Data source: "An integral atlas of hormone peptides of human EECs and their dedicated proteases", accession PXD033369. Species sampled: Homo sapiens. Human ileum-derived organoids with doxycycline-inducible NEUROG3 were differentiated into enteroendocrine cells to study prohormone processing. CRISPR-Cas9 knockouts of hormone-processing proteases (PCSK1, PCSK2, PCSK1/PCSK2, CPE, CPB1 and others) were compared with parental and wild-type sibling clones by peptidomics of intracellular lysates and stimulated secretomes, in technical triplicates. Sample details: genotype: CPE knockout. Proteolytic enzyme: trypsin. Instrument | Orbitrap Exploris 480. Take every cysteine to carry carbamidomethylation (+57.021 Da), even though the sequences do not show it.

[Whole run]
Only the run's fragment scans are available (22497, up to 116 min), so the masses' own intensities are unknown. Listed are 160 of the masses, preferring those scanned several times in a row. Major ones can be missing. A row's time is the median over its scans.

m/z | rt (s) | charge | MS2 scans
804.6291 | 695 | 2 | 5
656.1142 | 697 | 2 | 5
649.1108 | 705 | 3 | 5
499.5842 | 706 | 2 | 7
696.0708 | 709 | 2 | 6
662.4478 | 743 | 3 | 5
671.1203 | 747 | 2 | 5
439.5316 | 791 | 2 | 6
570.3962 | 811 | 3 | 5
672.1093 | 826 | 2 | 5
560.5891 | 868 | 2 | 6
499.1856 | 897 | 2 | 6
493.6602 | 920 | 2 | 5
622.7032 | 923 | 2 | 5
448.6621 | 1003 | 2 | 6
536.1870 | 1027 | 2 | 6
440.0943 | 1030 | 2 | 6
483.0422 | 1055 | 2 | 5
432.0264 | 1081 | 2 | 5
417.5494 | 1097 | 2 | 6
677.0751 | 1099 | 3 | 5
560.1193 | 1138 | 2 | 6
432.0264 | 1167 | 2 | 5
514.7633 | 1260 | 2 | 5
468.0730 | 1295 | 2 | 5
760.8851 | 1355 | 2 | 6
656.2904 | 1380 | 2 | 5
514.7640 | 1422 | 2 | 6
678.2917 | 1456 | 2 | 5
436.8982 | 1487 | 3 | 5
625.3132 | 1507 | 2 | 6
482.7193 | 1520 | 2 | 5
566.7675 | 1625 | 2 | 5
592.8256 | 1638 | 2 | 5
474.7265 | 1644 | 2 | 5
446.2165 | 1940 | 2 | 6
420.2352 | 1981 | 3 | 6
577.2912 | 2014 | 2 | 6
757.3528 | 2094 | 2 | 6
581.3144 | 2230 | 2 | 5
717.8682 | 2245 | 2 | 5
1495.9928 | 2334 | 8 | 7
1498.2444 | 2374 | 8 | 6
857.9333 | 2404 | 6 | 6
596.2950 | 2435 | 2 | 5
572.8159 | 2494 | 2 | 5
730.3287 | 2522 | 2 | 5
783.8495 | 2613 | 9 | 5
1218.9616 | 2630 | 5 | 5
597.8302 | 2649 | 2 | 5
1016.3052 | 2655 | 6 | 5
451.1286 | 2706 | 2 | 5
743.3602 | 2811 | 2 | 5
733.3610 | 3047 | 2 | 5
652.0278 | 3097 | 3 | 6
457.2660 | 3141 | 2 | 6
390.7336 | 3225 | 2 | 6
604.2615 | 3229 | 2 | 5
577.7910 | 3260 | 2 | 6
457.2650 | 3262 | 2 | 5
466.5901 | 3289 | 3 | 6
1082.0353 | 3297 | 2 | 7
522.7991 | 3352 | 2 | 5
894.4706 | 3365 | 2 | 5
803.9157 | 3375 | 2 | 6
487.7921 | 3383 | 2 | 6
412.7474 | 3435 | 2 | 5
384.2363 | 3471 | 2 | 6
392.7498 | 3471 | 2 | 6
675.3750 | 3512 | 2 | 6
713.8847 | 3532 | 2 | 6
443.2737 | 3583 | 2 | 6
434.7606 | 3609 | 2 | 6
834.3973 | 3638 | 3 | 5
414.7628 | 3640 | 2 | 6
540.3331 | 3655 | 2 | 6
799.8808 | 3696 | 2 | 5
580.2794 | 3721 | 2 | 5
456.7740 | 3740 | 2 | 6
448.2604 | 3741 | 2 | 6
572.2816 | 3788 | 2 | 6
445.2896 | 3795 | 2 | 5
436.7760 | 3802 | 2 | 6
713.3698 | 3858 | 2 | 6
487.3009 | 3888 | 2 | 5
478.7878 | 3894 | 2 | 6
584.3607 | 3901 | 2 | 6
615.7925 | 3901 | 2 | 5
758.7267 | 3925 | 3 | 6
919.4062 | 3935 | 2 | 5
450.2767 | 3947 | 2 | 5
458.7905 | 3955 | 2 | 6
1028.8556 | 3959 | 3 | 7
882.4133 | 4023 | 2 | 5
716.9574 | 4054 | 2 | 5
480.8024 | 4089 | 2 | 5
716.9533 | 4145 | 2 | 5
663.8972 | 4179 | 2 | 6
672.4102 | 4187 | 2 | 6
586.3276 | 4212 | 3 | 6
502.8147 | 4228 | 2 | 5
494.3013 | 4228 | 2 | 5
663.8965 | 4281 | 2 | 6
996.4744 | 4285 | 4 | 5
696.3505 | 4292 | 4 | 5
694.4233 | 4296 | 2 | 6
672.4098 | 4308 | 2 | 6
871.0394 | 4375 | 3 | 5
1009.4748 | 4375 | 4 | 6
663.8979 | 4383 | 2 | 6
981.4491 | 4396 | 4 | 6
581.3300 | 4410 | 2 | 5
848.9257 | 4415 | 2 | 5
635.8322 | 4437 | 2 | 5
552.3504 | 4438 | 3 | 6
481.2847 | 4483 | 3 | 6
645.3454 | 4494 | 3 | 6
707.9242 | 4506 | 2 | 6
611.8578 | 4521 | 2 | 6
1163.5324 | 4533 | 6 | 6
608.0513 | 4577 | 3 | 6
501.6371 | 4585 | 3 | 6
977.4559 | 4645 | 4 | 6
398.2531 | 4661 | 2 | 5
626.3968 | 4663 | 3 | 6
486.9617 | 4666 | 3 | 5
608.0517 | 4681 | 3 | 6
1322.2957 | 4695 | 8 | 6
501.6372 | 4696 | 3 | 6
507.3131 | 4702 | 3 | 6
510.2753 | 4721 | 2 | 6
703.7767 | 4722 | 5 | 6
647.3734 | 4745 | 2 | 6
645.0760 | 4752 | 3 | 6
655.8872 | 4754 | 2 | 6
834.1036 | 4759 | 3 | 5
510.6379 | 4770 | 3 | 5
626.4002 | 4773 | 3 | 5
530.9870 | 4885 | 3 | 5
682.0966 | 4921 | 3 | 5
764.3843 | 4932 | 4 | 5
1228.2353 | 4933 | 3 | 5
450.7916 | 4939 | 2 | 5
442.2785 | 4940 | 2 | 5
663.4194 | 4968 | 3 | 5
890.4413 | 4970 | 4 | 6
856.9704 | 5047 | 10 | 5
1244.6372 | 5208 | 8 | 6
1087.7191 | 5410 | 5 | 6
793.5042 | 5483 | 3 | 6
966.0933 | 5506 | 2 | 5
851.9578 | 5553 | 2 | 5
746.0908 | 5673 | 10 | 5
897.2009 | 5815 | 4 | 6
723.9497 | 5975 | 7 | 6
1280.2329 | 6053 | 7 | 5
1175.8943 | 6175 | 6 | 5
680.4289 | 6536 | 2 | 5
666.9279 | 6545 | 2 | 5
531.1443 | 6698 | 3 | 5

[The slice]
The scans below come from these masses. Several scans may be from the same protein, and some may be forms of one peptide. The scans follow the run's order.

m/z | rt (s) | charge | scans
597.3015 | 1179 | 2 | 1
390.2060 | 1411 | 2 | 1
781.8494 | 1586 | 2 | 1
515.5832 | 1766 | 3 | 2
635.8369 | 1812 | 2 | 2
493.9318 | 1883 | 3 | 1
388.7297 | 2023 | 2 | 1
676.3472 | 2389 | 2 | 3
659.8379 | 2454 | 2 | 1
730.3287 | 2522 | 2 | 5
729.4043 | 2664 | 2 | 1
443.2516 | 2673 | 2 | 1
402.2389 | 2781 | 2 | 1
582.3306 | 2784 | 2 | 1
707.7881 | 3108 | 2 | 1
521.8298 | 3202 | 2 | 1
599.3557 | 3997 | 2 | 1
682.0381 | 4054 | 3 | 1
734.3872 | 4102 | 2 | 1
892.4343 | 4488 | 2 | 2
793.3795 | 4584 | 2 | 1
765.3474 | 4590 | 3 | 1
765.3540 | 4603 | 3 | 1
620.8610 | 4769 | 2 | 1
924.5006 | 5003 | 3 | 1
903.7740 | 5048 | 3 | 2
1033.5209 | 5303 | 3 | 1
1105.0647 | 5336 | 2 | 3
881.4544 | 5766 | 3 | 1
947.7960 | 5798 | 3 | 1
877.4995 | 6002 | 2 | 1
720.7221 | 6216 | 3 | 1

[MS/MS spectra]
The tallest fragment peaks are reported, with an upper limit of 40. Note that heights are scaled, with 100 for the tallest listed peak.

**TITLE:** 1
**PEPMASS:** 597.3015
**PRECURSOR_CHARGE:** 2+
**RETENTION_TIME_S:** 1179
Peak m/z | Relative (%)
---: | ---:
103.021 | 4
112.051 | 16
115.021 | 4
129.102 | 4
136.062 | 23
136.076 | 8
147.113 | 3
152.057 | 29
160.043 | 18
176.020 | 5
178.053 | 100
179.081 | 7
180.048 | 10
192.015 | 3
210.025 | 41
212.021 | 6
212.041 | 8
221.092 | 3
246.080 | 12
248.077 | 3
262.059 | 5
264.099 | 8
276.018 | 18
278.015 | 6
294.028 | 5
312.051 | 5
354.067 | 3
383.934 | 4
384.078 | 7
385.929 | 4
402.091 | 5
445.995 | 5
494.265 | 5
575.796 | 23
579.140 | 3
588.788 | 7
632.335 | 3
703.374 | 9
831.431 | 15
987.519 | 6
Annotation:
* 147.113 = y1+
* 632.335 = y5+
* 703.374 = y6+
* 831.431 = y7+
* 987.519 = y9+
* 494.265 = y9++
* 264.099 = b2+
* 129.102 = y1-H2O+
* 179.081 = a1+
* 588.788 = precursor-NH3++
* 136.076 = Imm-Y
Suggested sequence: [Carbamyl]-YGVQADRVDK
Estimated confidence: 70%

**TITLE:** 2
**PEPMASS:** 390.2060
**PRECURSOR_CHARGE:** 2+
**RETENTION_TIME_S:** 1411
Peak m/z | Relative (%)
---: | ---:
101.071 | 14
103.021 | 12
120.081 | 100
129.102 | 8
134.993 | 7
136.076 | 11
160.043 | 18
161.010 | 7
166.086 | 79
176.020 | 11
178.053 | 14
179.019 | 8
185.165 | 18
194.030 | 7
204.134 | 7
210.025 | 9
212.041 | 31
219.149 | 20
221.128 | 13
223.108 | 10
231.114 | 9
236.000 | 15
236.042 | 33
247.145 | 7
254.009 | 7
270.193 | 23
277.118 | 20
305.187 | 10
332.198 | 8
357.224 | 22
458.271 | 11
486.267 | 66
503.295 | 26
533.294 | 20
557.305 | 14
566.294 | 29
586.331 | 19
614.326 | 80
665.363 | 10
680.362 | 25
Annotation:
* 166.086 = y1+
* 223.108 = y2+
* 270.193 = b2+
* 486.267 = b4+
* 557.305 = b5+
* 614.326 = b6+
* 458.271 = a4+
* 586.331 = a6+
* 120.081 = Imm-F
Suggested sequence: IRTDAGF
Estimated confidence: 90%

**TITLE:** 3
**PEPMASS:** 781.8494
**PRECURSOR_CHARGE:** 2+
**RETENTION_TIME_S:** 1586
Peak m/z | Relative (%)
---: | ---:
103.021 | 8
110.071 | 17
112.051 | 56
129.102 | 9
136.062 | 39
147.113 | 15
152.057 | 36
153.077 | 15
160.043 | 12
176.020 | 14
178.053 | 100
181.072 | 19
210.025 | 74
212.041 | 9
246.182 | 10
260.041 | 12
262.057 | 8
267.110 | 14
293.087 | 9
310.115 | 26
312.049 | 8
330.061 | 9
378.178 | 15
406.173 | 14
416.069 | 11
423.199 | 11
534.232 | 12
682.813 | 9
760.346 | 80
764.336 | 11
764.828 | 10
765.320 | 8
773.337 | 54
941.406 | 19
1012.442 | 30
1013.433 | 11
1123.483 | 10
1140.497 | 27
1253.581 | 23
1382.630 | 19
Annotation:
* 147.113 = y1+
* 246.182 = y2+
* 941.406 = y7+
* 1012.442 = y8+
* 1140.497 = y9+
* 1253.581 = y10+
* 1382.630 = y11+
* 181.072 = b1+
* 310.115 = b2+
* 423.199 = b3+
* 129.102 = y1-H2O+
* 1123.483 = y9-NH3+
* 682.813 = y11-H2O++
* 534.232 = b4-NH3+
* 153.077 = a1+
* 773.337 = precursor-NH3++
* 110.071 = Imm-H
Suggested sequence: [Carbamyl]-HELQANCYEEVK
Estimated confidence: 90%

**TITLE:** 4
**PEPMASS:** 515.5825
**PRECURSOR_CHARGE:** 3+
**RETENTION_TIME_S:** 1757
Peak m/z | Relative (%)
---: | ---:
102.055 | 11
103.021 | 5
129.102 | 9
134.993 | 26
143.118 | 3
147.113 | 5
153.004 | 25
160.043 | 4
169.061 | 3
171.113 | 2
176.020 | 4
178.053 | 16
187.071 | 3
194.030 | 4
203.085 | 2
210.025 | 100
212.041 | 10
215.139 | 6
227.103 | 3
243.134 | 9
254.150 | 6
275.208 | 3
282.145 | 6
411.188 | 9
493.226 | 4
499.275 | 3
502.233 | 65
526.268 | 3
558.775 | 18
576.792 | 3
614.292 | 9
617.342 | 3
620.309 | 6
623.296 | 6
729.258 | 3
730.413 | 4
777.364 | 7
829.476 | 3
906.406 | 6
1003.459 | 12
Annotation:
* 147.113 = y1+
* 275.208 = y2+
* 777.364 = y6+
* 906.406 = y7+
* 1003.459 = y8+
* 502.233 = y8++
* 558.775 = y9++
* 623.296 = y10++
* 187.071 = b2+
* 129.102 = y1-H2O+
* 493.226 = y8-H2O++
* 614.292 = y10-H2O++
* 169.061 = b2-H2O+
* 282.145 = b3-H2O+
* 411.188 = b4-H2O+
* 102.055 = a1+
* 729.258 = internal PEDEEE
Suggested sequence: EGLELPEDEEEKK
Estimated confidence: 99%

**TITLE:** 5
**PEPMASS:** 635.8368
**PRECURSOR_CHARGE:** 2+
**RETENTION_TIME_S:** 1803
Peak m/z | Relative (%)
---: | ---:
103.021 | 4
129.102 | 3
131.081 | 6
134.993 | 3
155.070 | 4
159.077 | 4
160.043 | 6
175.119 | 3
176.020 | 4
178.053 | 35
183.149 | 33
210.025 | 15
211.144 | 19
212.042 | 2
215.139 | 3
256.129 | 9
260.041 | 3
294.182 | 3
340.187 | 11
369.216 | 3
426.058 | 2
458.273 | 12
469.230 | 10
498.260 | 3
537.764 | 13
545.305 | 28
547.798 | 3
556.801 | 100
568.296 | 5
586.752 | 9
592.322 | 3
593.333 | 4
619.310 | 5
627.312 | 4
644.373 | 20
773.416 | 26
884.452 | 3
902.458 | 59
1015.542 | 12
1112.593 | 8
Annotation:
* 175.119 = y1+
* 458.273 = y4+
* 545.305 = y5+
* 644.373 = y6+
* 773.416 = y7+
* 902.458 = y8+
* 1015.542 = y9+
* 1112.593 = y10+
* 556.801 = y10++
* 592.322 = y11++
* 159.077 = b2+
* 256.129 = b3+
* 369.216 = b4+
* 498.260 = b5+
* 884.452 = y8-H2O+
* 547.798 = y10-H2O++
* 131.081 = a2+
* 183.149 = internal PI-CO
* 211.144 = internal PI
* 340.187 = internal PIE
* 469.230 = internal PIEE
* 568.296 = internal PIEEV
Suggested sequence: SAPIEEVSPVSR
Estimated confidence: 99%

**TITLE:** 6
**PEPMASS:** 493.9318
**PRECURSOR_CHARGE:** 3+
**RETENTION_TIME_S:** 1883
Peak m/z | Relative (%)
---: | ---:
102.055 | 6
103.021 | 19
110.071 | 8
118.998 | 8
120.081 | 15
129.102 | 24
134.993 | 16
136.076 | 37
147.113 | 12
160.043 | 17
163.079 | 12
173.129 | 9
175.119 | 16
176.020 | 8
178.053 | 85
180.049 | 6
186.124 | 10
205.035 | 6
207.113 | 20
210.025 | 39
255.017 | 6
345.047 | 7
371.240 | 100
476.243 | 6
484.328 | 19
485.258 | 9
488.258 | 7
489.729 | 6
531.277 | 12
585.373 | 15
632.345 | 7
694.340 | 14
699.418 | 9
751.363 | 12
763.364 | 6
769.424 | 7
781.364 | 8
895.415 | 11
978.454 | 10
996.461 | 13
Annotation:
* 175.119 = y1+
* 371.240 = y3+
* 186.124 = y3++
* 484.328 = y4+
* 585.373 = y5+
* 699.418 = y6+
* 531.277 = b5+
* 694.340 = b6+
* 895.415 = b8+
* 996.461 = b9+
* 769.424 = y7-NH3+
* 763.364 = b7-H2O+
* 978.454 = b9-H2O+
* 489.729 = b9-H2O++
* 488.258 = precursor-NH3+++
* 136.076 = Imm-Y
Suggested sequence: KLSDSYSNTLPVR
Estimated confidence: 99%

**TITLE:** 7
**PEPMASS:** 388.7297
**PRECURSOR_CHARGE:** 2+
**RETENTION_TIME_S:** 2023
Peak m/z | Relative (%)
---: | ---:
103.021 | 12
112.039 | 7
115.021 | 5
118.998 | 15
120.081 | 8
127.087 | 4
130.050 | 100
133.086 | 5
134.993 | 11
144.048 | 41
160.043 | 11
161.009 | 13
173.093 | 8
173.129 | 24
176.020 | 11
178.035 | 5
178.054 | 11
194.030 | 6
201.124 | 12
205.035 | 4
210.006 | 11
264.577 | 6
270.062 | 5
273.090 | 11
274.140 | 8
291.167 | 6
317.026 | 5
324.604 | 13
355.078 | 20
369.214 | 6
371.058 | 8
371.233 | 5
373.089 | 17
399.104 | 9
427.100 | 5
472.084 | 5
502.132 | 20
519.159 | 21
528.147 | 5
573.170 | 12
Annotation:
* 201.124 = b2+
* 173.129 = a2+
Suggested sequence: TVVKSDK
Estimated confidence: 60%

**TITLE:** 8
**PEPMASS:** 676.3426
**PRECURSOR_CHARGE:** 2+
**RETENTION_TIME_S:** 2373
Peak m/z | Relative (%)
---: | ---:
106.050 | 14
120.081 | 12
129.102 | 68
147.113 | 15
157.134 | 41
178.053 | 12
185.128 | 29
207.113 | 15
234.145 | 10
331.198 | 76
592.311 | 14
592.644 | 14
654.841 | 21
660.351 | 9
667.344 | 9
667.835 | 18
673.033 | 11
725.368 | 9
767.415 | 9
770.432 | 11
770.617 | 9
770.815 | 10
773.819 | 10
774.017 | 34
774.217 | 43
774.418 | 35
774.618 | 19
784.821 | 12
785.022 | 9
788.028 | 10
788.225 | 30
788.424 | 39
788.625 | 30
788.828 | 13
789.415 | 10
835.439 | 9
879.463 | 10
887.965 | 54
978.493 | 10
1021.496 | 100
Annotation:
* 147.113 = y1+
* 234.145 = y2+
* 331.198 = y3+
* 660.351 = y6+
* 1021.496 = b8+
* 129.102 = a1+
* 667.344 = precursor-H2O++
* 667.835 = precursor-NH3++
Suggested sequence: [Carbamyl]-IRYESLTDPSK
Estimated confidence: 30%

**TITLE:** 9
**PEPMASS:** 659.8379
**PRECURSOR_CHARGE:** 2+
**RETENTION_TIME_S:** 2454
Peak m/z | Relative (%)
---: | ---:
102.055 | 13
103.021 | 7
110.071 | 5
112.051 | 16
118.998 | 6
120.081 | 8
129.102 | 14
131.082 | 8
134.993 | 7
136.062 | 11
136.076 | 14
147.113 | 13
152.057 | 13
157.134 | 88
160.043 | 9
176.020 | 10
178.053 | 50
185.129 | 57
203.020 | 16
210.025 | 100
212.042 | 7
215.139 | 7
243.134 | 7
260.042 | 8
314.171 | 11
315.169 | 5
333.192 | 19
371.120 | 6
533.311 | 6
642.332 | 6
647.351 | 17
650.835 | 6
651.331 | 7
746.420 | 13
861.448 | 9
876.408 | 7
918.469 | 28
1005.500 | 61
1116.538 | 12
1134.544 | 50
Annotation:
* 147.113 = y1+
* 333.192 = y2+
* 533.311 = y4+
* 647.351 = y5+
* 746.420 = y6+
* 861.448 = y7+
* 918.469 = y8+
* 1005.500 = y9+
* 1134.544 = y10+
* 185.129 = b2+
* 314.171 = b3+
* 129.102 = y1-H2O+
* 1116.538 = y10-H2O+
* 157.134 = a2+
* 650.835 = precursor-H2O++
* 215.139 = internal LE-CO
* 243.134 = internal LE
* 315.169 = internal VNT
* 102.055 = Imm-E
Suggested sequence: ALESGDVNTVWK
Estimated confidence: 99%

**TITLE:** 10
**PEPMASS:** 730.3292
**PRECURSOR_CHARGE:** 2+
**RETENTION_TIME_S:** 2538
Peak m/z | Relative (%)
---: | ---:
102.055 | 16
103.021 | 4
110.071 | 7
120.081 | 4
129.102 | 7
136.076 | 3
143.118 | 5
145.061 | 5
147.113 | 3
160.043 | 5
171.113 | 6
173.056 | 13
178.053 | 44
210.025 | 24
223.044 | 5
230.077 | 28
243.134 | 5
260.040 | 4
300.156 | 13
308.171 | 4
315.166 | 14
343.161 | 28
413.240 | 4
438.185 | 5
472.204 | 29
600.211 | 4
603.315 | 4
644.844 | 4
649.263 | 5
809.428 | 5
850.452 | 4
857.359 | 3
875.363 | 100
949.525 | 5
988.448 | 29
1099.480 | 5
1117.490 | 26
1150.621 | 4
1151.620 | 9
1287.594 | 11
Annotation:
* 147.113 = y1+
* 649.263 = y5+
* 875.363 = y7+
* 438.185 = y7++
* 988.448 = y8+
* 1117.490 = y9+
* 1287.594 = y11+
* 173.056 = b1+
* 230.077 = b2+
* 343.161 = b3+
* 472.204 = b4+
* 129.102 = y1-H2O+
* 857.359 = y7-H2O+
* 1099.480 = y9-H2O+
* 145.061 = a1+
* 315.166 = a3+
* 143.118 = internal GL-CO
* 171.113 = internal GL
* 243.134 = internal LE
* 300.156 = internal GLE
* 413.240 = internal GLEL
* 600.211 = internal PEDEE
* 102.055 = Imm-E
Suggested sequence: [Carbamyl]-EGLELPEDEEEK
Estimated confidence: 90%

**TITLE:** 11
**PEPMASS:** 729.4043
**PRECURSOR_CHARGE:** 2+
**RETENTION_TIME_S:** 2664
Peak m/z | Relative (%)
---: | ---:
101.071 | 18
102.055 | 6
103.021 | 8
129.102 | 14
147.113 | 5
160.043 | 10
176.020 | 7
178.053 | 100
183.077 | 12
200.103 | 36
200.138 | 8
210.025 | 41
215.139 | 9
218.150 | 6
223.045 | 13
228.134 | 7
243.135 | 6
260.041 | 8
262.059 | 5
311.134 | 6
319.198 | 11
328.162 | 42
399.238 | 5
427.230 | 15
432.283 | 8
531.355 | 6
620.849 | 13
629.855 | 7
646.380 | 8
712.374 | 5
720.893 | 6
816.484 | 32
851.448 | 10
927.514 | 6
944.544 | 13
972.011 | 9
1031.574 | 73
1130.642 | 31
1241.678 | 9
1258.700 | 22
Annotation:
* 147.113 = y1+
* 218.150 = y2+
* 319.198 = y3+
* 432.283 = y4+
* 531.355 = y5+
* 646.380 = y6+
* 816.484 = y8+
* 944.544 = y9+
* 1031.574 = y10+
* 1130.642 = y11+
* 1258.700 = y12+
* 629.855 = y12++
* 200.103 = b2+
* 328.162 = b3+
* 427.230 = b4+
* 129.102 = y1-H2O+
* 200.138 = y2-H2O+
* 927.514 = y9-NH3+
* 1241.678 = y12-NH3+
* 620.849 = y12-H2O++
* 183.077 = b2-NH3+
* 311.134 = b3-NH3+
* 399.238 = a4+
* 720.893 = precursor-NH3++
* 215.139 = internal LT
* 228.134 = internal QV
* 101.071 = Imm-Q
Suggested sequence: AQQVSQGLDVLTAK
Estimated confidence: 99%

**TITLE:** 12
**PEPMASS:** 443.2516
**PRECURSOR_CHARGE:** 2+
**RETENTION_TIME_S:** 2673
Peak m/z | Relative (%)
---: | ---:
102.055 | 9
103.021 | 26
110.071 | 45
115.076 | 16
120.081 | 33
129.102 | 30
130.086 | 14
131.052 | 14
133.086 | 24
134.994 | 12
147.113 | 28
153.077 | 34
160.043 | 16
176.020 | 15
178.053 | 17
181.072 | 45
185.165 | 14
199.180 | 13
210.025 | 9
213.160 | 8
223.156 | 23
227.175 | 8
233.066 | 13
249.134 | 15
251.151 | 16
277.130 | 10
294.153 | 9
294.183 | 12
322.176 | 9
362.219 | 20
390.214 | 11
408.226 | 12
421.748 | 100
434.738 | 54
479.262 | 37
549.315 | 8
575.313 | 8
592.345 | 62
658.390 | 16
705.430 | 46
Annotation:
* 147.113 = y1+
* 294.183 = y2+
* 408.226 = y3+
* 479.262 = y4+
* 592.345 = y5+
* 705.430 = y6+
* 181.072 = b1+
* 294.153 = b2+
* 129.102 = y1-H2O+
* 130.086 = y1-NH3+
* 390.214 = y3-H2O+
* 575.313 = y5-NH3+
* 153.077 = a1+
* 434.738 = precursor-NH3++
* 199.180 = internal IL-CO
* 227.175 = internal IL
* 110.071 = Imm-H
* 120.081 = Imm-F
Suggested sequence: [Carbamyl]-HILANFK
Estimated confidence: 90%

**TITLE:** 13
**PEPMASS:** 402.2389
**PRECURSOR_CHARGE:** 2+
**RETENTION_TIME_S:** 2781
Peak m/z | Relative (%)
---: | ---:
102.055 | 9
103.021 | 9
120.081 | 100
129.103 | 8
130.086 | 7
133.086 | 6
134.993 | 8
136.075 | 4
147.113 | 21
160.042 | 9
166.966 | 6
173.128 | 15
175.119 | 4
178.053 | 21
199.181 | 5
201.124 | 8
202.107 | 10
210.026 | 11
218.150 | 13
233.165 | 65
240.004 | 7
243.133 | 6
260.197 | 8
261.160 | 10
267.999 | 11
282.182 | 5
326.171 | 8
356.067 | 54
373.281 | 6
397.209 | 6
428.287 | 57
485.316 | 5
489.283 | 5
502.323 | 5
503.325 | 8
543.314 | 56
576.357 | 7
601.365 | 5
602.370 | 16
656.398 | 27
Annotation:
* 147.113 = y1+
* 218.150 = y2+
* 428.287 = y4+
* 543.314 = y5+
* 656.398 = y6+
* 261.160 = b2+
* 129.103 = y1-H2O+
* 130.086 = y1-NH3+
* 201.124 = y2-NH3+
* 233.165 = a2+
* 282.182 = internal PLA
* 326.171 = internal IDP
* 397.209 = internal DPLA
* 120.081 = Imm-F
Suggested sequence: FIDPLAK
Estimated confidence: 99%

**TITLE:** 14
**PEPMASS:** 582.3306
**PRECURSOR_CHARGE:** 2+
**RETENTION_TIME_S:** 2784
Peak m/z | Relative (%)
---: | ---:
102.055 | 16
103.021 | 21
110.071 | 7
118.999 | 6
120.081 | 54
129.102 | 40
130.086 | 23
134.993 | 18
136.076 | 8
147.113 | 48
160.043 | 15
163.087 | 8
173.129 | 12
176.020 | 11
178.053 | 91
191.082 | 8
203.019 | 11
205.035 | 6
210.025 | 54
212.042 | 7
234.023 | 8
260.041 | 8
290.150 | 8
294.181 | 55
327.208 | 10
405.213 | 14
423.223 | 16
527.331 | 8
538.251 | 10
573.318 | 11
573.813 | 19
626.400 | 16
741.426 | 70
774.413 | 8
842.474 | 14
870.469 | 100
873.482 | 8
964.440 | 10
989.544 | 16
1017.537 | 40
Annotation:
* 147.113 = y1+
* 294.181 = y2+
* 423.223 = y3+
* 538.251 = y4+
* 527.331 = b5+
* 626.400 = b6+
* 741.426 = b7+
* 870.469 = b8+
* 1017.537 = b9+
* 129.102 = y1-H2O+
* 130.086 = y1-NH3+
* 405.213 = y3-H2O+
* 842.474 = a8+
* 989.544 = a9+
* 573.318 = precursor-H2O++
* 573.813 = precursor-NH3++
* 102.055 = Imm-E
* 120.081 = Imm-F
Suggested sequence: RLGSLVDEFK
Estimated confidence: 99%

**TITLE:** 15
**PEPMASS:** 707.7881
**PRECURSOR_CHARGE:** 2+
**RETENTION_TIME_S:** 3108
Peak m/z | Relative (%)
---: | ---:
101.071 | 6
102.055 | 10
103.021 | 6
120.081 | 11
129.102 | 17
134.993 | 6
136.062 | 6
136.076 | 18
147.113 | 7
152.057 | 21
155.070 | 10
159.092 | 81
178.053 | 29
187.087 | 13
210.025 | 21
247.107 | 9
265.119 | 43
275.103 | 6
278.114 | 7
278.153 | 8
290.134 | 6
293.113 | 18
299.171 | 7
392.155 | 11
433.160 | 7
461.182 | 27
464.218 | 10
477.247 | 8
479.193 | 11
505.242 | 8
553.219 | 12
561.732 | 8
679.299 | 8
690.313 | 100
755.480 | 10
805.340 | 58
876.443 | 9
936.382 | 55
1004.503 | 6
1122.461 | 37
Annotation:
* 147.113 = y1+
* 278.153 = y2+
* 464.218 = y4+
* 690.313 = y6+
* 805.340 = y7+
* 936.382 = y8+
* 1122.461 = y9+
* 561.732 = y9++
* 293.113 = b2+
* 479.193 = b3+
* 129.102 = y1-H2O+
* 553.219 = y9-NH3++
* 275.103 = b2-H2O+
* 461.182 = b3-H2O+
* 102.055 = a1+
* 265.119 = a2+
* 136.076 = Imm-Y
* 159.092 = Imm-W
Suggested sequence: EYWMDPEGEMK
Estimated confidence: 99%

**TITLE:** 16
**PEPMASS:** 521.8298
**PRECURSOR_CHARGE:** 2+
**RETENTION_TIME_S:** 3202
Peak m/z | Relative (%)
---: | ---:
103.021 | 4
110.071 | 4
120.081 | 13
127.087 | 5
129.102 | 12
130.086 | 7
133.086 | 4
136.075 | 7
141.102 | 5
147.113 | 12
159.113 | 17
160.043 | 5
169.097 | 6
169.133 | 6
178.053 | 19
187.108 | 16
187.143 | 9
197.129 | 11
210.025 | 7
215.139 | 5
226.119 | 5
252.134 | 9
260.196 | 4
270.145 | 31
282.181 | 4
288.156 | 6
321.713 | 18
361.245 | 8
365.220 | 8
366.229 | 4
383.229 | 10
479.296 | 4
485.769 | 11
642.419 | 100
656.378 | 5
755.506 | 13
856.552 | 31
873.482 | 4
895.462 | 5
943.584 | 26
Annotation:
* 147.113 = y1+
* 260.196 = y2+
* 361.245 = y3+
* 642.419 = y6+
* 321.713 = y6++
* 755.506 = y7+
* 856.552 = y8+
* 943.584 = y9+
* 187.108 = b2+
* 288.156 = b3+
* 129.102 = y1-H2O+
* 130.086 = y1-NH3+
* 169.097 = b2-H2O+
* 270.145 = b3-H2O+
* 383.229 = b4-H2O+
* 159.113 = a2+
* 187.143 = internal TL-CO
* 197.129 = internal TL-H2O
* 215.139 = internal TL
* 282.181 = internal LPA
Suggested sequence: VSTLPAITLK
Estimated confidence: 99%

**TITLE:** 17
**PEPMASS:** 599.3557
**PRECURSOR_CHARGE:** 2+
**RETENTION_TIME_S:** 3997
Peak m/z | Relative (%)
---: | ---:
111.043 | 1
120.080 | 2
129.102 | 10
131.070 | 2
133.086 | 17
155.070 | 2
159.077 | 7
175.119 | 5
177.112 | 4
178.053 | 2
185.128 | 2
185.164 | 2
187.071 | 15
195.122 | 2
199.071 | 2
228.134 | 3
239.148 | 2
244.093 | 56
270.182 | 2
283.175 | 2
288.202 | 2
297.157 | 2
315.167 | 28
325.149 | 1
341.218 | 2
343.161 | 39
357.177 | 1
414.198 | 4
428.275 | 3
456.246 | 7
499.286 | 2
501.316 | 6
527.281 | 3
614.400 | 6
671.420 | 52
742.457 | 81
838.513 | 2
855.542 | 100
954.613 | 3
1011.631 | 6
Annotation:
* 175.119 = y1+
* 288.202 = y2+
* 501.316 = y4+
* 614.400 = y5+
* 671.420 = y6+
* 742.457 = y7+
* 855.542 = y8+
* 428.275 = y8++
* 954.613 = y9+
* 1011.631 = y10+
* 187.071 = b2+
* 244.093 = b3+
* 343.161 = b4+
* 456.246 = b5+
* 527.281 = b6+
* 838.513 = y8-NH3+
* 325.149 = b4-H2O+
* 159.077 = a2+
* 315.167 = a4+
* 499.286 = a6+
* 185.128 = internal IA
* 228.134 = internal LN
* 270.182 = internal GVI
* 341.218 = internal AGVI
Suggested sequence: DAGVIAGLNVLR
Estimated confidence: 99%

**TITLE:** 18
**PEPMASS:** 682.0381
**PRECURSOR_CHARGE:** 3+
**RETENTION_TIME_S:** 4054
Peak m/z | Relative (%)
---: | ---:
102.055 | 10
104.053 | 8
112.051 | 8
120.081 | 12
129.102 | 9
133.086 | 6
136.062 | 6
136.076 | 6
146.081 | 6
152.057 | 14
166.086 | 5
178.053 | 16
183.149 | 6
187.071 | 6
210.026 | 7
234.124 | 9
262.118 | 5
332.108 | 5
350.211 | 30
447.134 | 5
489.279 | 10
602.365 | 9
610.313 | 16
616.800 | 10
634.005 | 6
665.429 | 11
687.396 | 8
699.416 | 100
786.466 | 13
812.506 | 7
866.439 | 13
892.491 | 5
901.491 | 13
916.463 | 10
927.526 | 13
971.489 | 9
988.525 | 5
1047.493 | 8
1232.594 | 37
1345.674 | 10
Annotation:
* 489.279 = y4+
* 602.365 = y5+
* 699.416 = y6+
* 350.211 = y6++
* 812.506 = y7+
* 927.526 = y8+
* 262.118 = b2+
* 687.396 = b6+
* 786.466 = b7+
* 901.491 = b8+
* 988.525 = b9+
* 1232.594 = b11+
* 616.800 = b11++
* 1345.674 = b12+
* 971.489 = b9-NH3+
* 234.124 = a2+
* 332.108 = internal DSE
* 447.134 = internal DSED
* 102.055 = Imm-E
* 120.081 = Imm-F
Suggested sequence: NFIRGVVDSEDLPLNISR
Estimated confidence: 99%

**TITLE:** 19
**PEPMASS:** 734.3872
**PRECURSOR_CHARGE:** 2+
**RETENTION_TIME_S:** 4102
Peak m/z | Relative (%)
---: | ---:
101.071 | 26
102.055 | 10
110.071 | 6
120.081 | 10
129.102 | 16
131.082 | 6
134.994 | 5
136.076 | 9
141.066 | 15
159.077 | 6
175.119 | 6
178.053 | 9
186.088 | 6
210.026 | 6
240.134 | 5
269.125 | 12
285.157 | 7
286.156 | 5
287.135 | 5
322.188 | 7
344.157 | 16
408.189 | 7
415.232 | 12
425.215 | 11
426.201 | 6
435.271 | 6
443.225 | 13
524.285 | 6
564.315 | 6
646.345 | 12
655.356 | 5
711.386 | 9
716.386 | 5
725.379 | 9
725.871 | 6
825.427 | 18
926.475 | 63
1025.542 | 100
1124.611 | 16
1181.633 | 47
Annotation:
* 175.119 = y1+
* 322.188 = y2+
* 435.271 = y3+
* 564.315 = y4+
* 711.386 = y5+
* 825.427 = y6+
* 926.475 = y7+
* 1025.542 = y8+
* 1124.611 = y9+
* 1181.633 = y10+
* 655.356 = y11++
* 159.077 = b2+
* 287.135 = b3+
* 344.157 = b4+
* 443.225 = b5+
* 646.345 = y11-H2O++
* 141.066 = b2-H2O+
* 269.125 = b3-H2O+
* 425.215 = b5-H2O+
* 426.201 = b5-NH3+
* 524.285 = b6-H2O+
* 131.082 = a2+
* 415.232 = a5+
* 725.379 = precursor-H2O++
* 725.871 = precursor-NH3++
* 186.088 = internal QG
* 285.157 = internal QGV
* 101.071 = Imm-Q
* 102.055 = Imm-E
* 120.081 = Imm-F
Suggested sequence: GTQGVVTNFEIFR
Estimated confidence: 99%

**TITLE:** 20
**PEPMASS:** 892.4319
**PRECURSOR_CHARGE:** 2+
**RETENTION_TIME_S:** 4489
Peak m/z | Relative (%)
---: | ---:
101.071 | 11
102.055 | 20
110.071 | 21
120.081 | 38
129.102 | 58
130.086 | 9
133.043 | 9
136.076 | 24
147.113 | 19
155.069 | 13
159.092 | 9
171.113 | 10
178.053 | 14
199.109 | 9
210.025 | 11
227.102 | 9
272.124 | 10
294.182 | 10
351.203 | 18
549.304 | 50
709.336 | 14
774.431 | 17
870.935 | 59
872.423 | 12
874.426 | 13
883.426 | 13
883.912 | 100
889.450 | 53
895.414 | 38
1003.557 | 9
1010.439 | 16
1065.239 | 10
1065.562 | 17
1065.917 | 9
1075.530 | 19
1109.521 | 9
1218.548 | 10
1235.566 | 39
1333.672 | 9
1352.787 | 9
Annotation:
* 147.113 = y1+
* 294.182 = y2+
* 351.203 = y3+
* 549.304 = y5+
* 709.336 = y6+
* 895.414 = y7+
* 1010.439 = y8+
* 1109.521 = y9+
* 774.431 = b6+
* 889.450 = b7+
* 1075.530 = b8+
* 1235.566 = b9+
* 129.102 = y1-H2O+
* 130.086 = y1-NH3+
* 872.423 = b7-NH3+
* 1218.548 = b9-NH3+
* 883.426 = precursor-H2O++
* 883.912 = precursor-NH3++
* 171.113 = internal PT-CO
* 199.109 = internal PT
* 101.071 = Imm-Q
* 120.081 = Imm-F
* 133.043 = Imm-C(cam)
* 159.092 = Imm-W
Suggested sequence: [Carbamyl]-RSIQFVDWCPTGFK
Estimated confidence: 55%

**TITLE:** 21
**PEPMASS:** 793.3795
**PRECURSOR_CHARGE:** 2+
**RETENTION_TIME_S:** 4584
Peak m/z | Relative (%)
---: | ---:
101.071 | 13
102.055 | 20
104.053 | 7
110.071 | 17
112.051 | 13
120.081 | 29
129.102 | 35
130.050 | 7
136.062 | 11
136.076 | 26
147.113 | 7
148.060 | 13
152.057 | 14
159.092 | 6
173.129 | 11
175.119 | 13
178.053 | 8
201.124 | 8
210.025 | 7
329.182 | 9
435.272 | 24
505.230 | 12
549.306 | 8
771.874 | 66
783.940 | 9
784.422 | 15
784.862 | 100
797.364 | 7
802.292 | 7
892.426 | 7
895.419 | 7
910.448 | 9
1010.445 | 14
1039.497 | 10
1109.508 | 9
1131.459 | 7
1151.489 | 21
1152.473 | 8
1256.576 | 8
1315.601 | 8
Annotation:
* 175.119 = y1+
* 435.272 = y3+
* 797.364 = y6+
* 910.448 = y7+
* 1039.497 = y8+
* 1315.601 = y10+
* 1151.489 = b9+
* 892.426 = y7-H2O+
* 784.862 = precursor-NH3++
* 102.055 = Imm-E
* 120.081 = Imm-F
Suggested sequence: [Carbamyl]-ARFEELCSDLFR
Estimated confidence: 80%

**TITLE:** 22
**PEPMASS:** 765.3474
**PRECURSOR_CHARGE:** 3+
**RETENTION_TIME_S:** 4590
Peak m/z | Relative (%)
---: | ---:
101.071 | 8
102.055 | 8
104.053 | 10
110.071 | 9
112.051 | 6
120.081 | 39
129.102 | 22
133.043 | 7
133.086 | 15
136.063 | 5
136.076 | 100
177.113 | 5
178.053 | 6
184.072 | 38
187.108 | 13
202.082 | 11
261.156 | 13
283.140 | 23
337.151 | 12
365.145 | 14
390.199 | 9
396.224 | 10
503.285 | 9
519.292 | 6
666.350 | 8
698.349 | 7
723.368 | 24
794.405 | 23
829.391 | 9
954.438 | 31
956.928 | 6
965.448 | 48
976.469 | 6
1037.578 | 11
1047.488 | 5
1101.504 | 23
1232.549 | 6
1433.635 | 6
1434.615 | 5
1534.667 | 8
Annotation:
* 261.156 = y3+
* 390.199 = y4+
* 503.285 = y5+
* 666.350 = y6+
* 723.368 = y7+
* 794.405 = y8+
* 954.438 = y9+
* 1101.504 = y10+
* 1232.549 = y11+
* 1433.635 = y13+
* 1534.667 = y14+
* 965.448 = y18++
* 202.082 = b2+
* 365.145 = b3+
* 129.102 = y1-H2O+
* 187.108 = y2-NH3+
* 956.928 = y18-NH3++
* 184.072 = b2-H2O+
* 337.151 = a3+
* 283.140 = internal PGQ
* 396.224 = internal PGQI
* 101.071 = Imm-Q
* 102.055 = Imm-E
* 104.053 = Imm-M
* 120.081 = Imm-F
* 133.043 = Imm-C(cam)
* 136.076 = Imm-Y
Suggested sequence: [Carbamyl]-SAYPGQITSNMFCAGYLEGGK
Estimated confidence: 90%

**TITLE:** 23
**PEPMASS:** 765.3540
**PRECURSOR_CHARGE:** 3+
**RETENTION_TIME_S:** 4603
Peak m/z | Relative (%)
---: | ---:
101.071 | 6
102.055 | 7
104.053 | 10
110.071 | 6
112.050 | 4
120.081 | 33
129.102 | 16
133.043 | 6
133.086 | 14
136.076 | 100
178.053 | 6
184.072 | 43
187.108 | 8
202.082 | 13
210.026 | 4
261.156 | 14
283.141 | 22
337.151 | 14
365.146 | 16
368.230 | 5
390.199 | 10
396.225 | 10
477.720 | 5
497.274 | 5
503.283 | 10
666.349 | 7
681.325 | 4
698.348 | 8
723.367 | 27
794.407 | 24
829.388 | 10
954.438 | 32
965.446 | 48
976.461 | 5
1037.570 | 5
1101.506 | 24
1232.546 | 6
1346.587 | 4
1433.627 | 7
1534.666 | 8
The same precursor as scan 22 and at about the same time. Shared peaks include scan 22's y7+, y8+, y9+, y10+, y11+, y13+, y14+ and y18++.
Annotation:
* 261.156 = y3+
* 390.199 = y4+
* 503.283 = y5+
* 666.349 = y6+
* 723.367 = y7+
* 794.407 = y8+
* 954.438 = y9+
* 477.720 = y9++
* 1101.506 = y10+
* 1232.546 = y11+
* 1346.587 = y12+
* 1433.627 = y13+
* 1534.666 = y14+
* 965.446 = y18++
* 202.082 = b2+
* 365.146 = b3+
* 129.102 = y1-H2O+
* 187.108 = y2-NH3+
* 184.072 = b2-H2O+
* 337.151 = a3+
* 283.141 = internal PGQ
* 396.225 = internal PGQI
* 497.274 = internal PGQIT
* 101.071 = Imm-Q
* 102.055 = Imm-E
* 104.053 = Imm-M
* 120.081 = Imm-F
* 133.043 = Imm-C(cam)
* 136.076 = Imm-Y
Suggested sequence: [Carbamyl]-SAYPGQITSNMFCAGYLEGGK
Estimated confidence: 90%

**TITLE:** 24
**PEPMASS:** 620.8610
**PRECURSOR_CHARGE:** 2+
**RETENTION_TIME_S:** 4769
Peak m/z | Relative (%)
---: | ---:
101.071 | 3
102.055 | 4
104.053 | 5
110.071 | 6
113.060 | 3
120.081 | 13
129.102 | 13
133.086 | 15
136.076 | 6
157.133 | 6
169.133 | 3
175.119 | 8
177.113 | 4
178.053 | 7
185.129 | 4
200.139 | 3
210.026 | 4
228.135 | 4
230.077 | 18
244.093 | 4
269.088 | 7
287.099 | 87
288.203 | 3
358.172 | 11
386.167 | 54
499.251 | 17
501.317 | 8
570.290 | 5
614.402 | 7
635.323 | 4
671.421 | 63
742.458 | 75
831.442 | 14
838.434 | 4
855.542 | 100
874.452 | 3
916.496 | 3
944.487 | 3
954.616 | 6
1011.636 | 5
Compared with scan 17, the neutral mass is about 43.01 Da heavier. The peaks in common include scan 17's y2+, y4+, y5+, y6+, y7+, y8+, y9+ and y10+. Moved by the same mass: scan 17's b2+ to 230.077, b3+ to 287.099, b4+ to 386.167, b5+ to 499.251, b6+ to 570.290.
Annotation:
* 175.119 = y1+
* 288.203 = y2+
* 501.317 = y4+
* 614.402 = y5+
* 671.421 = y6+
* 742.458 = y7+
* 855.542 = y8+
* 954.616 = y9+
* 1011.636 = y10+
* 230.077 = b2+
* 287.099 = b3+
* 386.167 = b4+
* 499.251 = b5+
* 570.290 = b6+
* 269.088 = b3-H2O+
* 358.172 = a4+
* 157.133 = internal IA-CO
* 185.129 = internal IA
* 200.139 = internal LN-CO
* 228.135 = internal LN
Suggested sequence: [Carbamyl]-DAGVIAGLNVLR
Estimated confidence: 85%

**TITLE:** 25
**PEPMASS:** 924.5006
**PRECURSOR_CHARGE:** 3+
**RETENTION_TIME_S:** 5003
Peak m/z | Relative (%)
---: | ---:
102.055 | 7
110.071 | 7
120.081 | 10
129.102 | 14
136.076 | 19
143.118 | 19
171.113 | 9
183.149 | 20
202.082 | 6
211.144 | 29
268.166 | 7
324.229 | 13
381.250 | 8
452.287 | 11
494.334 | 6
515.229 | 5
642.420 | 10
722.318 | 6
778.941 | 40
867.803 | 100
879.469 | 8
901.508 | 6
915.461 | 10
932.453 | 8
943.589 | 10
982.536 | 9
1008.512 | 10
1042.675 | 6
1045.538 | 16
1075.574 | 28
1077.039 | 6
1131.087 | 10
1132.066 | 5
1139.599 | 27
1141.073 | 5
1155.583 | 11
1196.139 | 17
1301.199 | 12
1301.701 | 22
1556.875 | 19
Annotation:
* 642.420 = y6+
* 943.589 = y9+
* 1556.875 = y14+
* 778.941 = y14++
* 982.536 = y17++
* 1075.574 = y19++
* 1139.599 = y20++
* 1196.139 = y21++
* 1301.199 = y23++
* 867.803 = y23+++
* 171.113 = b2+
* 268.166 = b3+
* 381.250 = b4+
* 494.334 = b5+
* 129.102 = y1-H2O+
* 1131.087 = y20-NH3++
* 143.118 = a2+
* 183.149 = internal PL-CO
* 211.144 = internal PL
* 324.229 = internal PLI
* 452.287 = internal PLIQ
* 515.229 = internal PCEK
* 102.055 = Imm-E
* 136.076 = Imm-Y
* 1301.701 = y23++ isotope
Suggested sequence: AVPLIQGEYMIPCEKVSTLPAITLK
Estimated confidence: 90%

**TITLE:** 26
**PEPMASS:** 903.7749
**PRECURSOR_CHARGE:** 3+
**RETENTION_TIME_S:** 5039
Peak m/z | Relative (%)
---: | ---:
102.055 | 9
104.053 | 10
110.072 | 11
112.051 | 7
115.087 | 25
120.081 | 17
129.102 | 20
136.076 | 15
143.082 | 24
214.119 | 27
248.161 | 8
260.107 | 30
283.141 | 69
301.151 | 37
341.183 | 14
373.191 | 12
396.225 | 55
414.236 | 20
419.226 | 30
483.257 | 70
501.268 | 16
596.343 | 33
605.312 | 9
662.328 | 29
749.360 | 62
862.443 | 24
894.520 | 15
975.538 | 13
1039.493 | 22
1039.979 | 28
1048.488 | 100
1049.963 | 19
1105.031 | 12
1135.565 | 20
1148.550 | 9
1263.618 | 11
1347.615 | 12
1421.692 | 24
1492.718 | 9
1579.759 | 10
Annotation:
* 248.161 = y2+
* 419.226 = y4+
* 605.312 = y5+
* 662.328 = y6+
* 749.360 = y7+
* 862.443 = y8+
* 975.538 = y9+
* 1135.565 = y10+
* 1263.618 = y11+
* 1421.692 = y13+
* 1492.718 = y14+
* 1579.759 = y15+
* 1048.488 = y20++
* 1105.031 = y21++
* 1148.550 = y22++
* 143.082 = b1+
* 214.119 = b2+
* 301.151 = b3+
* 414.236 = b4+
* 501.268 = b5+
* 129.102 = y1-H2O+
* 1039.979 = y20-NH3++
* 283.141 = b3-H2O+
* 396.225 = b4-H2O+
* 483.257 = b5-H2O+
* 596.343 = b6-H2O+
* 115.087 = a1+
Suggested sequence: [Carbamyl]-VASISLPTSCASAGTQCLISGWGNTK
Estimated confidence: 90%

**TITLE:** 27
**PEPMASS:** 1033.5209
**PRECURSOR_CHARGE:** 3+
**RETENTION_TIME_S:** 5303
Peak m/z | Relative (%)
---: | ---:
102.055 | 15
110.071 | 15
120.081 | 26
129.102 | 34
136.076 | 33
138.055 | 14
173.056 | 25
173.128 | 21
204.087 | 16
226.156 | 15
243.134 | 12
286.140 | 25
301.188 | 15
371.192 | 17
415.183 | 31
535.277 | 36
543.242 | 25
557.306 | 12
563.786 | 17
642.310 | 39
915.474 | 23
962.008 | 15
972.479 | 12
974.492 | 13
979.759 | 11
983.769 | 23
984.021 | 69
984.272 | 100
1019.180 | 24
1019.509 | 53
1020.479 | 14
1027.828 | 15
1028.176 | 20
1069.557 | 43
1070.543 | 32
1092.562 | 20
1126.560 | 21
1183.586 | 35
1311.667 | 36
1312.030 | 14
Annotation:
* 301.188 = y3+
* 557.306 = y6+
* 915.474 = y10+
* 1069.557 = y12+
* 535.277 = y12++
* 1126.560 = y13+
* 563.786 = y13++
* 1183.586 = y14+
* 173.056 = b1+
* 286.140 = b2+
* 415.183 = b3+
* 543.242 = b4+
* 642.310 = b5+
* 129.102 = y1-H2O+
* 226.156 = y2-H2O+
* 1027.828 = precursor-NH3+++
* 243.134 = internal LE
* 371.192 = internal LEQ
* 102.055 = Imm-E
* 120.081 = Imm-F
* 136.076 = Imm-Y
Suggested sequence: [Carbamyl]-ELEQVCNPIISGLYQGAGGPGPGGFGAQGPK
Estimated confidence: 40%

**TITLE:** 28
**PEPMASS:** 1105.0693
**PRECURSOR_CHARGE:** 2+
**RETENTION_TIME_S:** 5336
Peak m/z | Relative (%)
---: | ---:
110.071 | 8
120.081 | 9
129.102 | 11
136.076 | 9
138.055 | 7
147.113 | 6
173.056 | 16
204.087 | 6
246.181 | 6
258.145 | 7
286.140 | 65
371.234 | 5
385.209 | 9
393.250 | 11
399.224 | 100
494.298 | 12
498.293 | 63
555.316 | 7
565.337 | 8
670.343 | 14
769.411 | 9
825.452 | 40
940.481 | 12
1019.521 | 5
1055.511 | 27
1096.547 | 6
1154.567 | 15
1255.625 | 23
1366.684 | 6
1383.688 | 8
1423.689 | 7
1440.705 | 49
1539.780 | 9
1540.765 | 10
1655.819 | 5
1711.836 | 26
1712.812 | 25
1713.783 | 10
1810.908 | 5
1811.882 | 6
Annotation:
* 147.113 = y1+
* 246.181 = y2+
* 393.250 = y3+
* 494.298 = y4+
* 565.337 = y5+
* 825.452 = y7+
* 940.481 = y8+
* 1055.511 = y9+
* 1154.567 = y10+
* 1255.625 = y11+
* 1383.688 = y12+
* 1440.705 = y13+
* 1539.780 = y14+
* 1711.836 = y16+
* 1810.908 = y17+
* 173.056 = b1+
* 286.140 = b2+
* 399.224 = b3+
* 498.293 = b4+
* 555.316 = b5+
* 670.343 = b6+
* 769.411 = b7+
* 129.102 = y1-H2O+
* 1423.689 = y13-NH3+
* 258.145 = a2+
* 371.234 = a3+
* 1096.547 = precursor-NH3++
* 385.209 = internal LVGD
* 120.081 = Imm-F
* 136.076 = Imm-Y
Suggested sequence: [Carbamyl]-EILVGDVGQTVDDPYATFVK
Estimated confidence: 90%

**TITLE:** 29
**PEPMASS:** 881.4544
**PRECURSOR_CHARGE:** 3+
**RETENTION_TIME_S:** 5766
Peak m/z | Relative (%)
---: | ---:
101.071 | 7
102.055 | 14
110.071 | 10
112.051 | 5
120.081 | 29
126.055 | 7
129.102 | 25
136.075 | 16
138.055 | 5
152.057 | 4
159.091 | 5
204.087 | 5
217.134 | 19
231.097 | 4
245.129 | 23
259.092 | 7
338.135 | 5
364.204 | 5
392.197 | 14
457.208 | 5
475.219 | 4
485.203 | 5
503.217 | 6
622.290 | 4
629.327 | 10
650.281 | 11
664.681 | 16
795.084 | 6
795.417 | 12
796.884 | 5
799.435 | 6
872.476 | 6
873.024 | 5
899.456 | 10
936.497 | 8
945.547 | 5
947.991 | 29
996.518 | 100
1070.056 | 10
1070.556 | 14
Annotation: no assignments
Suggested sequence: unidentified

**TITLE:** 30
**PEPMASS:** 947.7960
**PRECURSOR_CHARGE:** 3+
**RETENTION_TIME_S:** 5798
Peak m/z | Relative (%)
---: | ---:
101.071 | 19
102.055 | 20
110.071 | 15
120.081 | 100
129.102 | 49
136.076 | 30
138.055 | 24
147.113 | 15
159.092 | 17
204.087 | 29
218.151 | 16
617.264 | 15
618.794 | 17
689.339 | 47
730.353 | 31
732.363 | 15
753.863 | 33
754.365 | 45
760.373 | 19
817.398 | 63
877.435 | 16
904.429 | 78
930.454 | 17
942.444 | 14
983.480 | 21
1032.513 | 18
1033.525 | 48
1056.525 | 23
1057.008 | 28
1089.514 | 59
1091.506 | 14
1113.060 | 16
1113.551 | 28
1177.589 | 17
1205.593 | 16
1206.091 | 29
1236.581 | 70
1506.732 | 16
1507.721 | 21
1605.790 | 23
Annotation:
* 147.113 = y1+
* 218.151 = y2+
* 689.339 = y6+
* 760.373 = y7+
* 817.398 = y8+
* 904.429 = y9+
* 1089.514 = y11+
* 1236.581 = y12+
* 618.794 = y12++
* 1113.060 = y20++
* 1205.593 = y22++
* 617.264 = b6+
* 730.353 = b7+
* 877.435 = b8+
* 1033.525 = b9+
* 1506.732 = b13+
* 753.863 = b13++
* 1605.790 = b14+
* 129.102 = y1-H2O+
* 1113.551 = b10-NH3+
* 101.071 = Imm-Q
* 120.081 = Imm-F
* 159.092 = Imm-W
* 754.365 = b13++ isotope
* 1206.091 = y22++ isotope
Suggested sequence: [Carbamyl]-SGPFGQIFRPDNFVFGQSGAGNNWAK
Estimated confidence: 80%

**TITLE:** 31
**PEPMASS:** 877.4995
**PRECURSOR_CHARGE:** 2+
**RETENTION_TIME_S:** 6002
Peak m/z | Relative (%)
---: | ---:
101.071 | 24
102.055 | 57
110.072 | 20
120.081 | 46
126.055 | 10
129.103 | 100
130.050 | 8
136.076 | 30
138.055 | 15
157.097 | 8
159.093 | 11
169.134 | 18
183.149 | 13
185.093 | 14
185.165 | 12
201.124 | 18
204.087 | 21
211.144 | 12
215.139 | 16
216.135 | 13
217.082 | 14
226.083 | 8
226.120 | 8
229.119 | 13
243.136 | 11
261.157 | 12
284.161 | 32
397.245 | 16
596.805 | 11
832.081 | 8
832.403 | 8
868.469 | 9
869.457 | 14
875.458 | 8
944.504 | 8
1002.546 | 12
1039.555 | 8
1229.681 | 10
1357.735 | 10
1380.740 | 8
Annotation:
* 261.157 = y2+
* 1002.546 = y8+
* 1229.681 = y10+
* 1357.735 = y11+
* 185.093 = b2+
* 284.161 = b3+
* 397.245 = b4+
* 1380.740 = b12+
* 129.103 = y1-H2O+
* 157.097 = a2+
* 101.071 = Imm-Q
* 102.055 = Imm-E
Suggested sequence: [Acetyl]-AAVLQQVLERTELNK
Estimated confidence: 99%

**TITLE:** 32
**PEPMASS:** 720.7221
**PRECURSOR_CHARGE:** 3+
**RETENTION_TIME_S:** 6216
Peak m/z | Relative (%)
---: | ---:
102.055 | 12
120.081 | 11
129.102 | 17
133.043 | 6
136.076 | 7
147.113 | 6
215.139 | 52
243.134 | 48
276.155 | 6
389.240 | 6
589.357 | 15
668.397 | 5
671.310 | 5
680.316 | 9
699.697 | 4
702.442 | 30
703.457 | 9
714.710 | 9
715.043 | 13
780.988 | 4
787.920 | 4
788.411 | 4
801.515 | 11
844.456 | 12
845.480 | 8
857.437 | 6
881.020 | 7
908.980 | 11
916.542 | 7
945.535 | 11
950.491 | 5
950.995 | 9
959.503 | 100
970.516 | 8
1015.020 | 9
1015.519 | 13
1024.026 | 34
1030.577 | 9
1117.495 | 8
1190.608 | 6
Annotation:
* 147.113 = y1+
* 276.155 = y2+
* 389.240 = y3+
* 589.357 = y5+
* 702.442 = y6+
* 801.515 = y7+
* 916.542 = y8+
* 1030.577 = y9+
* 1190.608 = y10+
* 787.920 = y13++
* 844.456 = y14++
* 908.980 = y15++
* 959.503 = y16++
* 1024.026 = y17++
* 243.134 = b2+
* 857.437 = b7+
* 970.516 = b8+
* 680.316 = b11++
* 129.102 = y1-H2O+
* 950.491 = y16-H2O++
* 950.995 = y16-NH3++
* 1015.020 = y17-H2O++
* 1015.519 = y17-NH3++
* 671.310 = b11-H2O++
* 215.139 = a2+
* 714.710 = precursor-H2O+++
* 715.043 = precursor-NH3+++
* 102.055 = Imm-E
* 133.043 = Imm-C(cam)
Suggested sequence: IETELRDICNDVLSLLEK
Estimated confidence: 90%

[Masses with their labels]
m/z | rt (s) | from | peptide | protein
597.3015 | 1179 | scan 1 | [Carbamyl]-YGVQADRVDK (uncertain) | CTTN, if the peptide is right
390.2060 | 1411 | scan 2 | IRTDAGF | VCL
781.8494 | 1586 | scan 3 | [Carbamyl]-HELQANCYEEVK | CFL1
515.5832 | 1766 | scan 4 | EGLELPEDEEEKK | HSP90AB1 (or a close relative)
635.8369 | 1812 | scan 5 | SAPIEEVSPVSR | EPS8L2
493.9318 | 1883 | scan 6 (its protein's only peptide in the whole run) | KLSDSYSNTLPVR | BAIAP2 (rests on one peptide)
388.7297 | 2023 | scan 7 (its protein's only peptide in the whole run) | TVVKSDK (uncertain) | BCOR, if the peptide is right (rests on one peptide)
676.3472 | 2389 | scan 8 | [Carbamyl]-IRYESLTDPSK (only a guess) | HSP90AB1 (or a close relative), if the peptide is right
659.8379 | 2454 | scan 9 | ALESGDVNTVWK | IQGAP1
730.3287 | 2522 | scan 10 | [Carbamyl]-EGLELPEDEEEK | HSP90AB1 (or a close relative)
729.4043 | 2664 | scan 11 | AQQVSQGLDVLTAK | VCL
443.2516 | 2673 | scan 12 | [Carbamyl]-HILANFK | TPT1 (or a close relative)
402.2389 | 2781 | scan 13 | FIDPLAK | MCM4
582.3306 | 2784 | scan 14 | RLGSLVDEFK | XRCC6
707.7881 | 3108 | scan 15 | EYWMDPEGEMK | SUB1
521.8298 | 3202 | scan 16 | VSTLPAITLK | CTSD
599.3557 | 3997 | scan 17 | DAGVIAGLNVLR | HSPA1A (or a close relative)
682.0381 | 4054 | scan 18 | NFIRGVVDSEDLPLNISR | HSP90AB1 (or a close relative)
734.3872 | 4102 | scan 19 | GTQGVVTNFEIFR | EIF3B
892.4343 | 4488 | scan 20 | [Carbamyl]-RSIQFVDWCPTGFK (uncertain) | TUBA1B (or a close relative), if the peptide is right
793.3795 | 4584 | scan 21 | [Carbamyl]-ARFEELCSDLFR (uncertain) | HSPA1A (or a close relative), if the peptide is right
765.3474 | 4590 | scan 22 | [Carbamyl]-SAYPGQITSNMFCAGYLEGGK | PRSS1 of Bos taurus, a contaminant
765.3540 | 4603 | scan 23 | [Carbamyl]-SAYPGQITSNMFCAGYLEGGK | PRSS1 of Bos taurus, a contaminant
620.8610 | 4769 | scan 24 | [Carbamyl]-DAGVIAGLNVLR | HSPA1A (or a close relative)
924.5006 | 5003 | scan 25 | AVPLIQGEYMIPCEKVSTLPAITLK | CTSD
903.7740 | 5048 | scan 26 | [Carbamyl]-VASISLPTSCASAGTQCLISGWGNTK | PRSS1 of Bos taurus, a contaminant
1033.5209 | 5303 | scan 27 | [Carbamyl]-ELEQVCNPIISGLYQGAGGPGPGGFGAQGPK (only a guess) | HSPA1A, if the peptide is right
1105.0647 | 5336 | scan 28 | [Carbamyl]-EILVGDVGQTVDDPYATFVK | CFL1
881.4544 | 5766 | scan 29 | no label | -
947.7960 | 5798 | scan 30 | [Carbamyl]-SGPFGQIFRPDNFVFGQSGAGNNWAK (uncertain) | TUBB (or a close relative), if the peptide is right
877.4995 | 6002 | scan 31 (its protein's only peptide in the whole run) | [Acetyl]-AAVLQQVLERTELNK | TPR (rests on one peptide)
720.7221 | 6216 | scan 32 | IETELRDICNDVLSLLEK | YWHAZ

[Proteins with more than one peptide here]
- Scans 2 and 11: 2 peptides of Vinculin (VCL, P18206). These scans cover residues 353-366 and 1116-1122 of its 1134 residues.
- Scans 3 and 28: 2 peptides of Cofilin-1 (CFL1, P23528). These scans cover residues 54-73 and 133-144 of its 166 residues.
- Scans 4, 10 and 18: 3 peptides of Heat shock protein HSP 90-beta (HSP90AB1, P08238). These scans cover residues 375-392 and 539-551 of its 724 residues. Each could also come from a close relative. Scan 8 may belong here too.
- Scans 16 and 25: 2 peptides of Cathepsin D (CTSD, P07339). These scans cover residues 317-341 of its 412 residues.
- Scans 22, 23 and 26: 2 peptides of Serine protease 1 (PRSS1, P00760, Bos taurus), a common contaminant. These scans cover residues 123-148 and 173-193 of its 246 residues.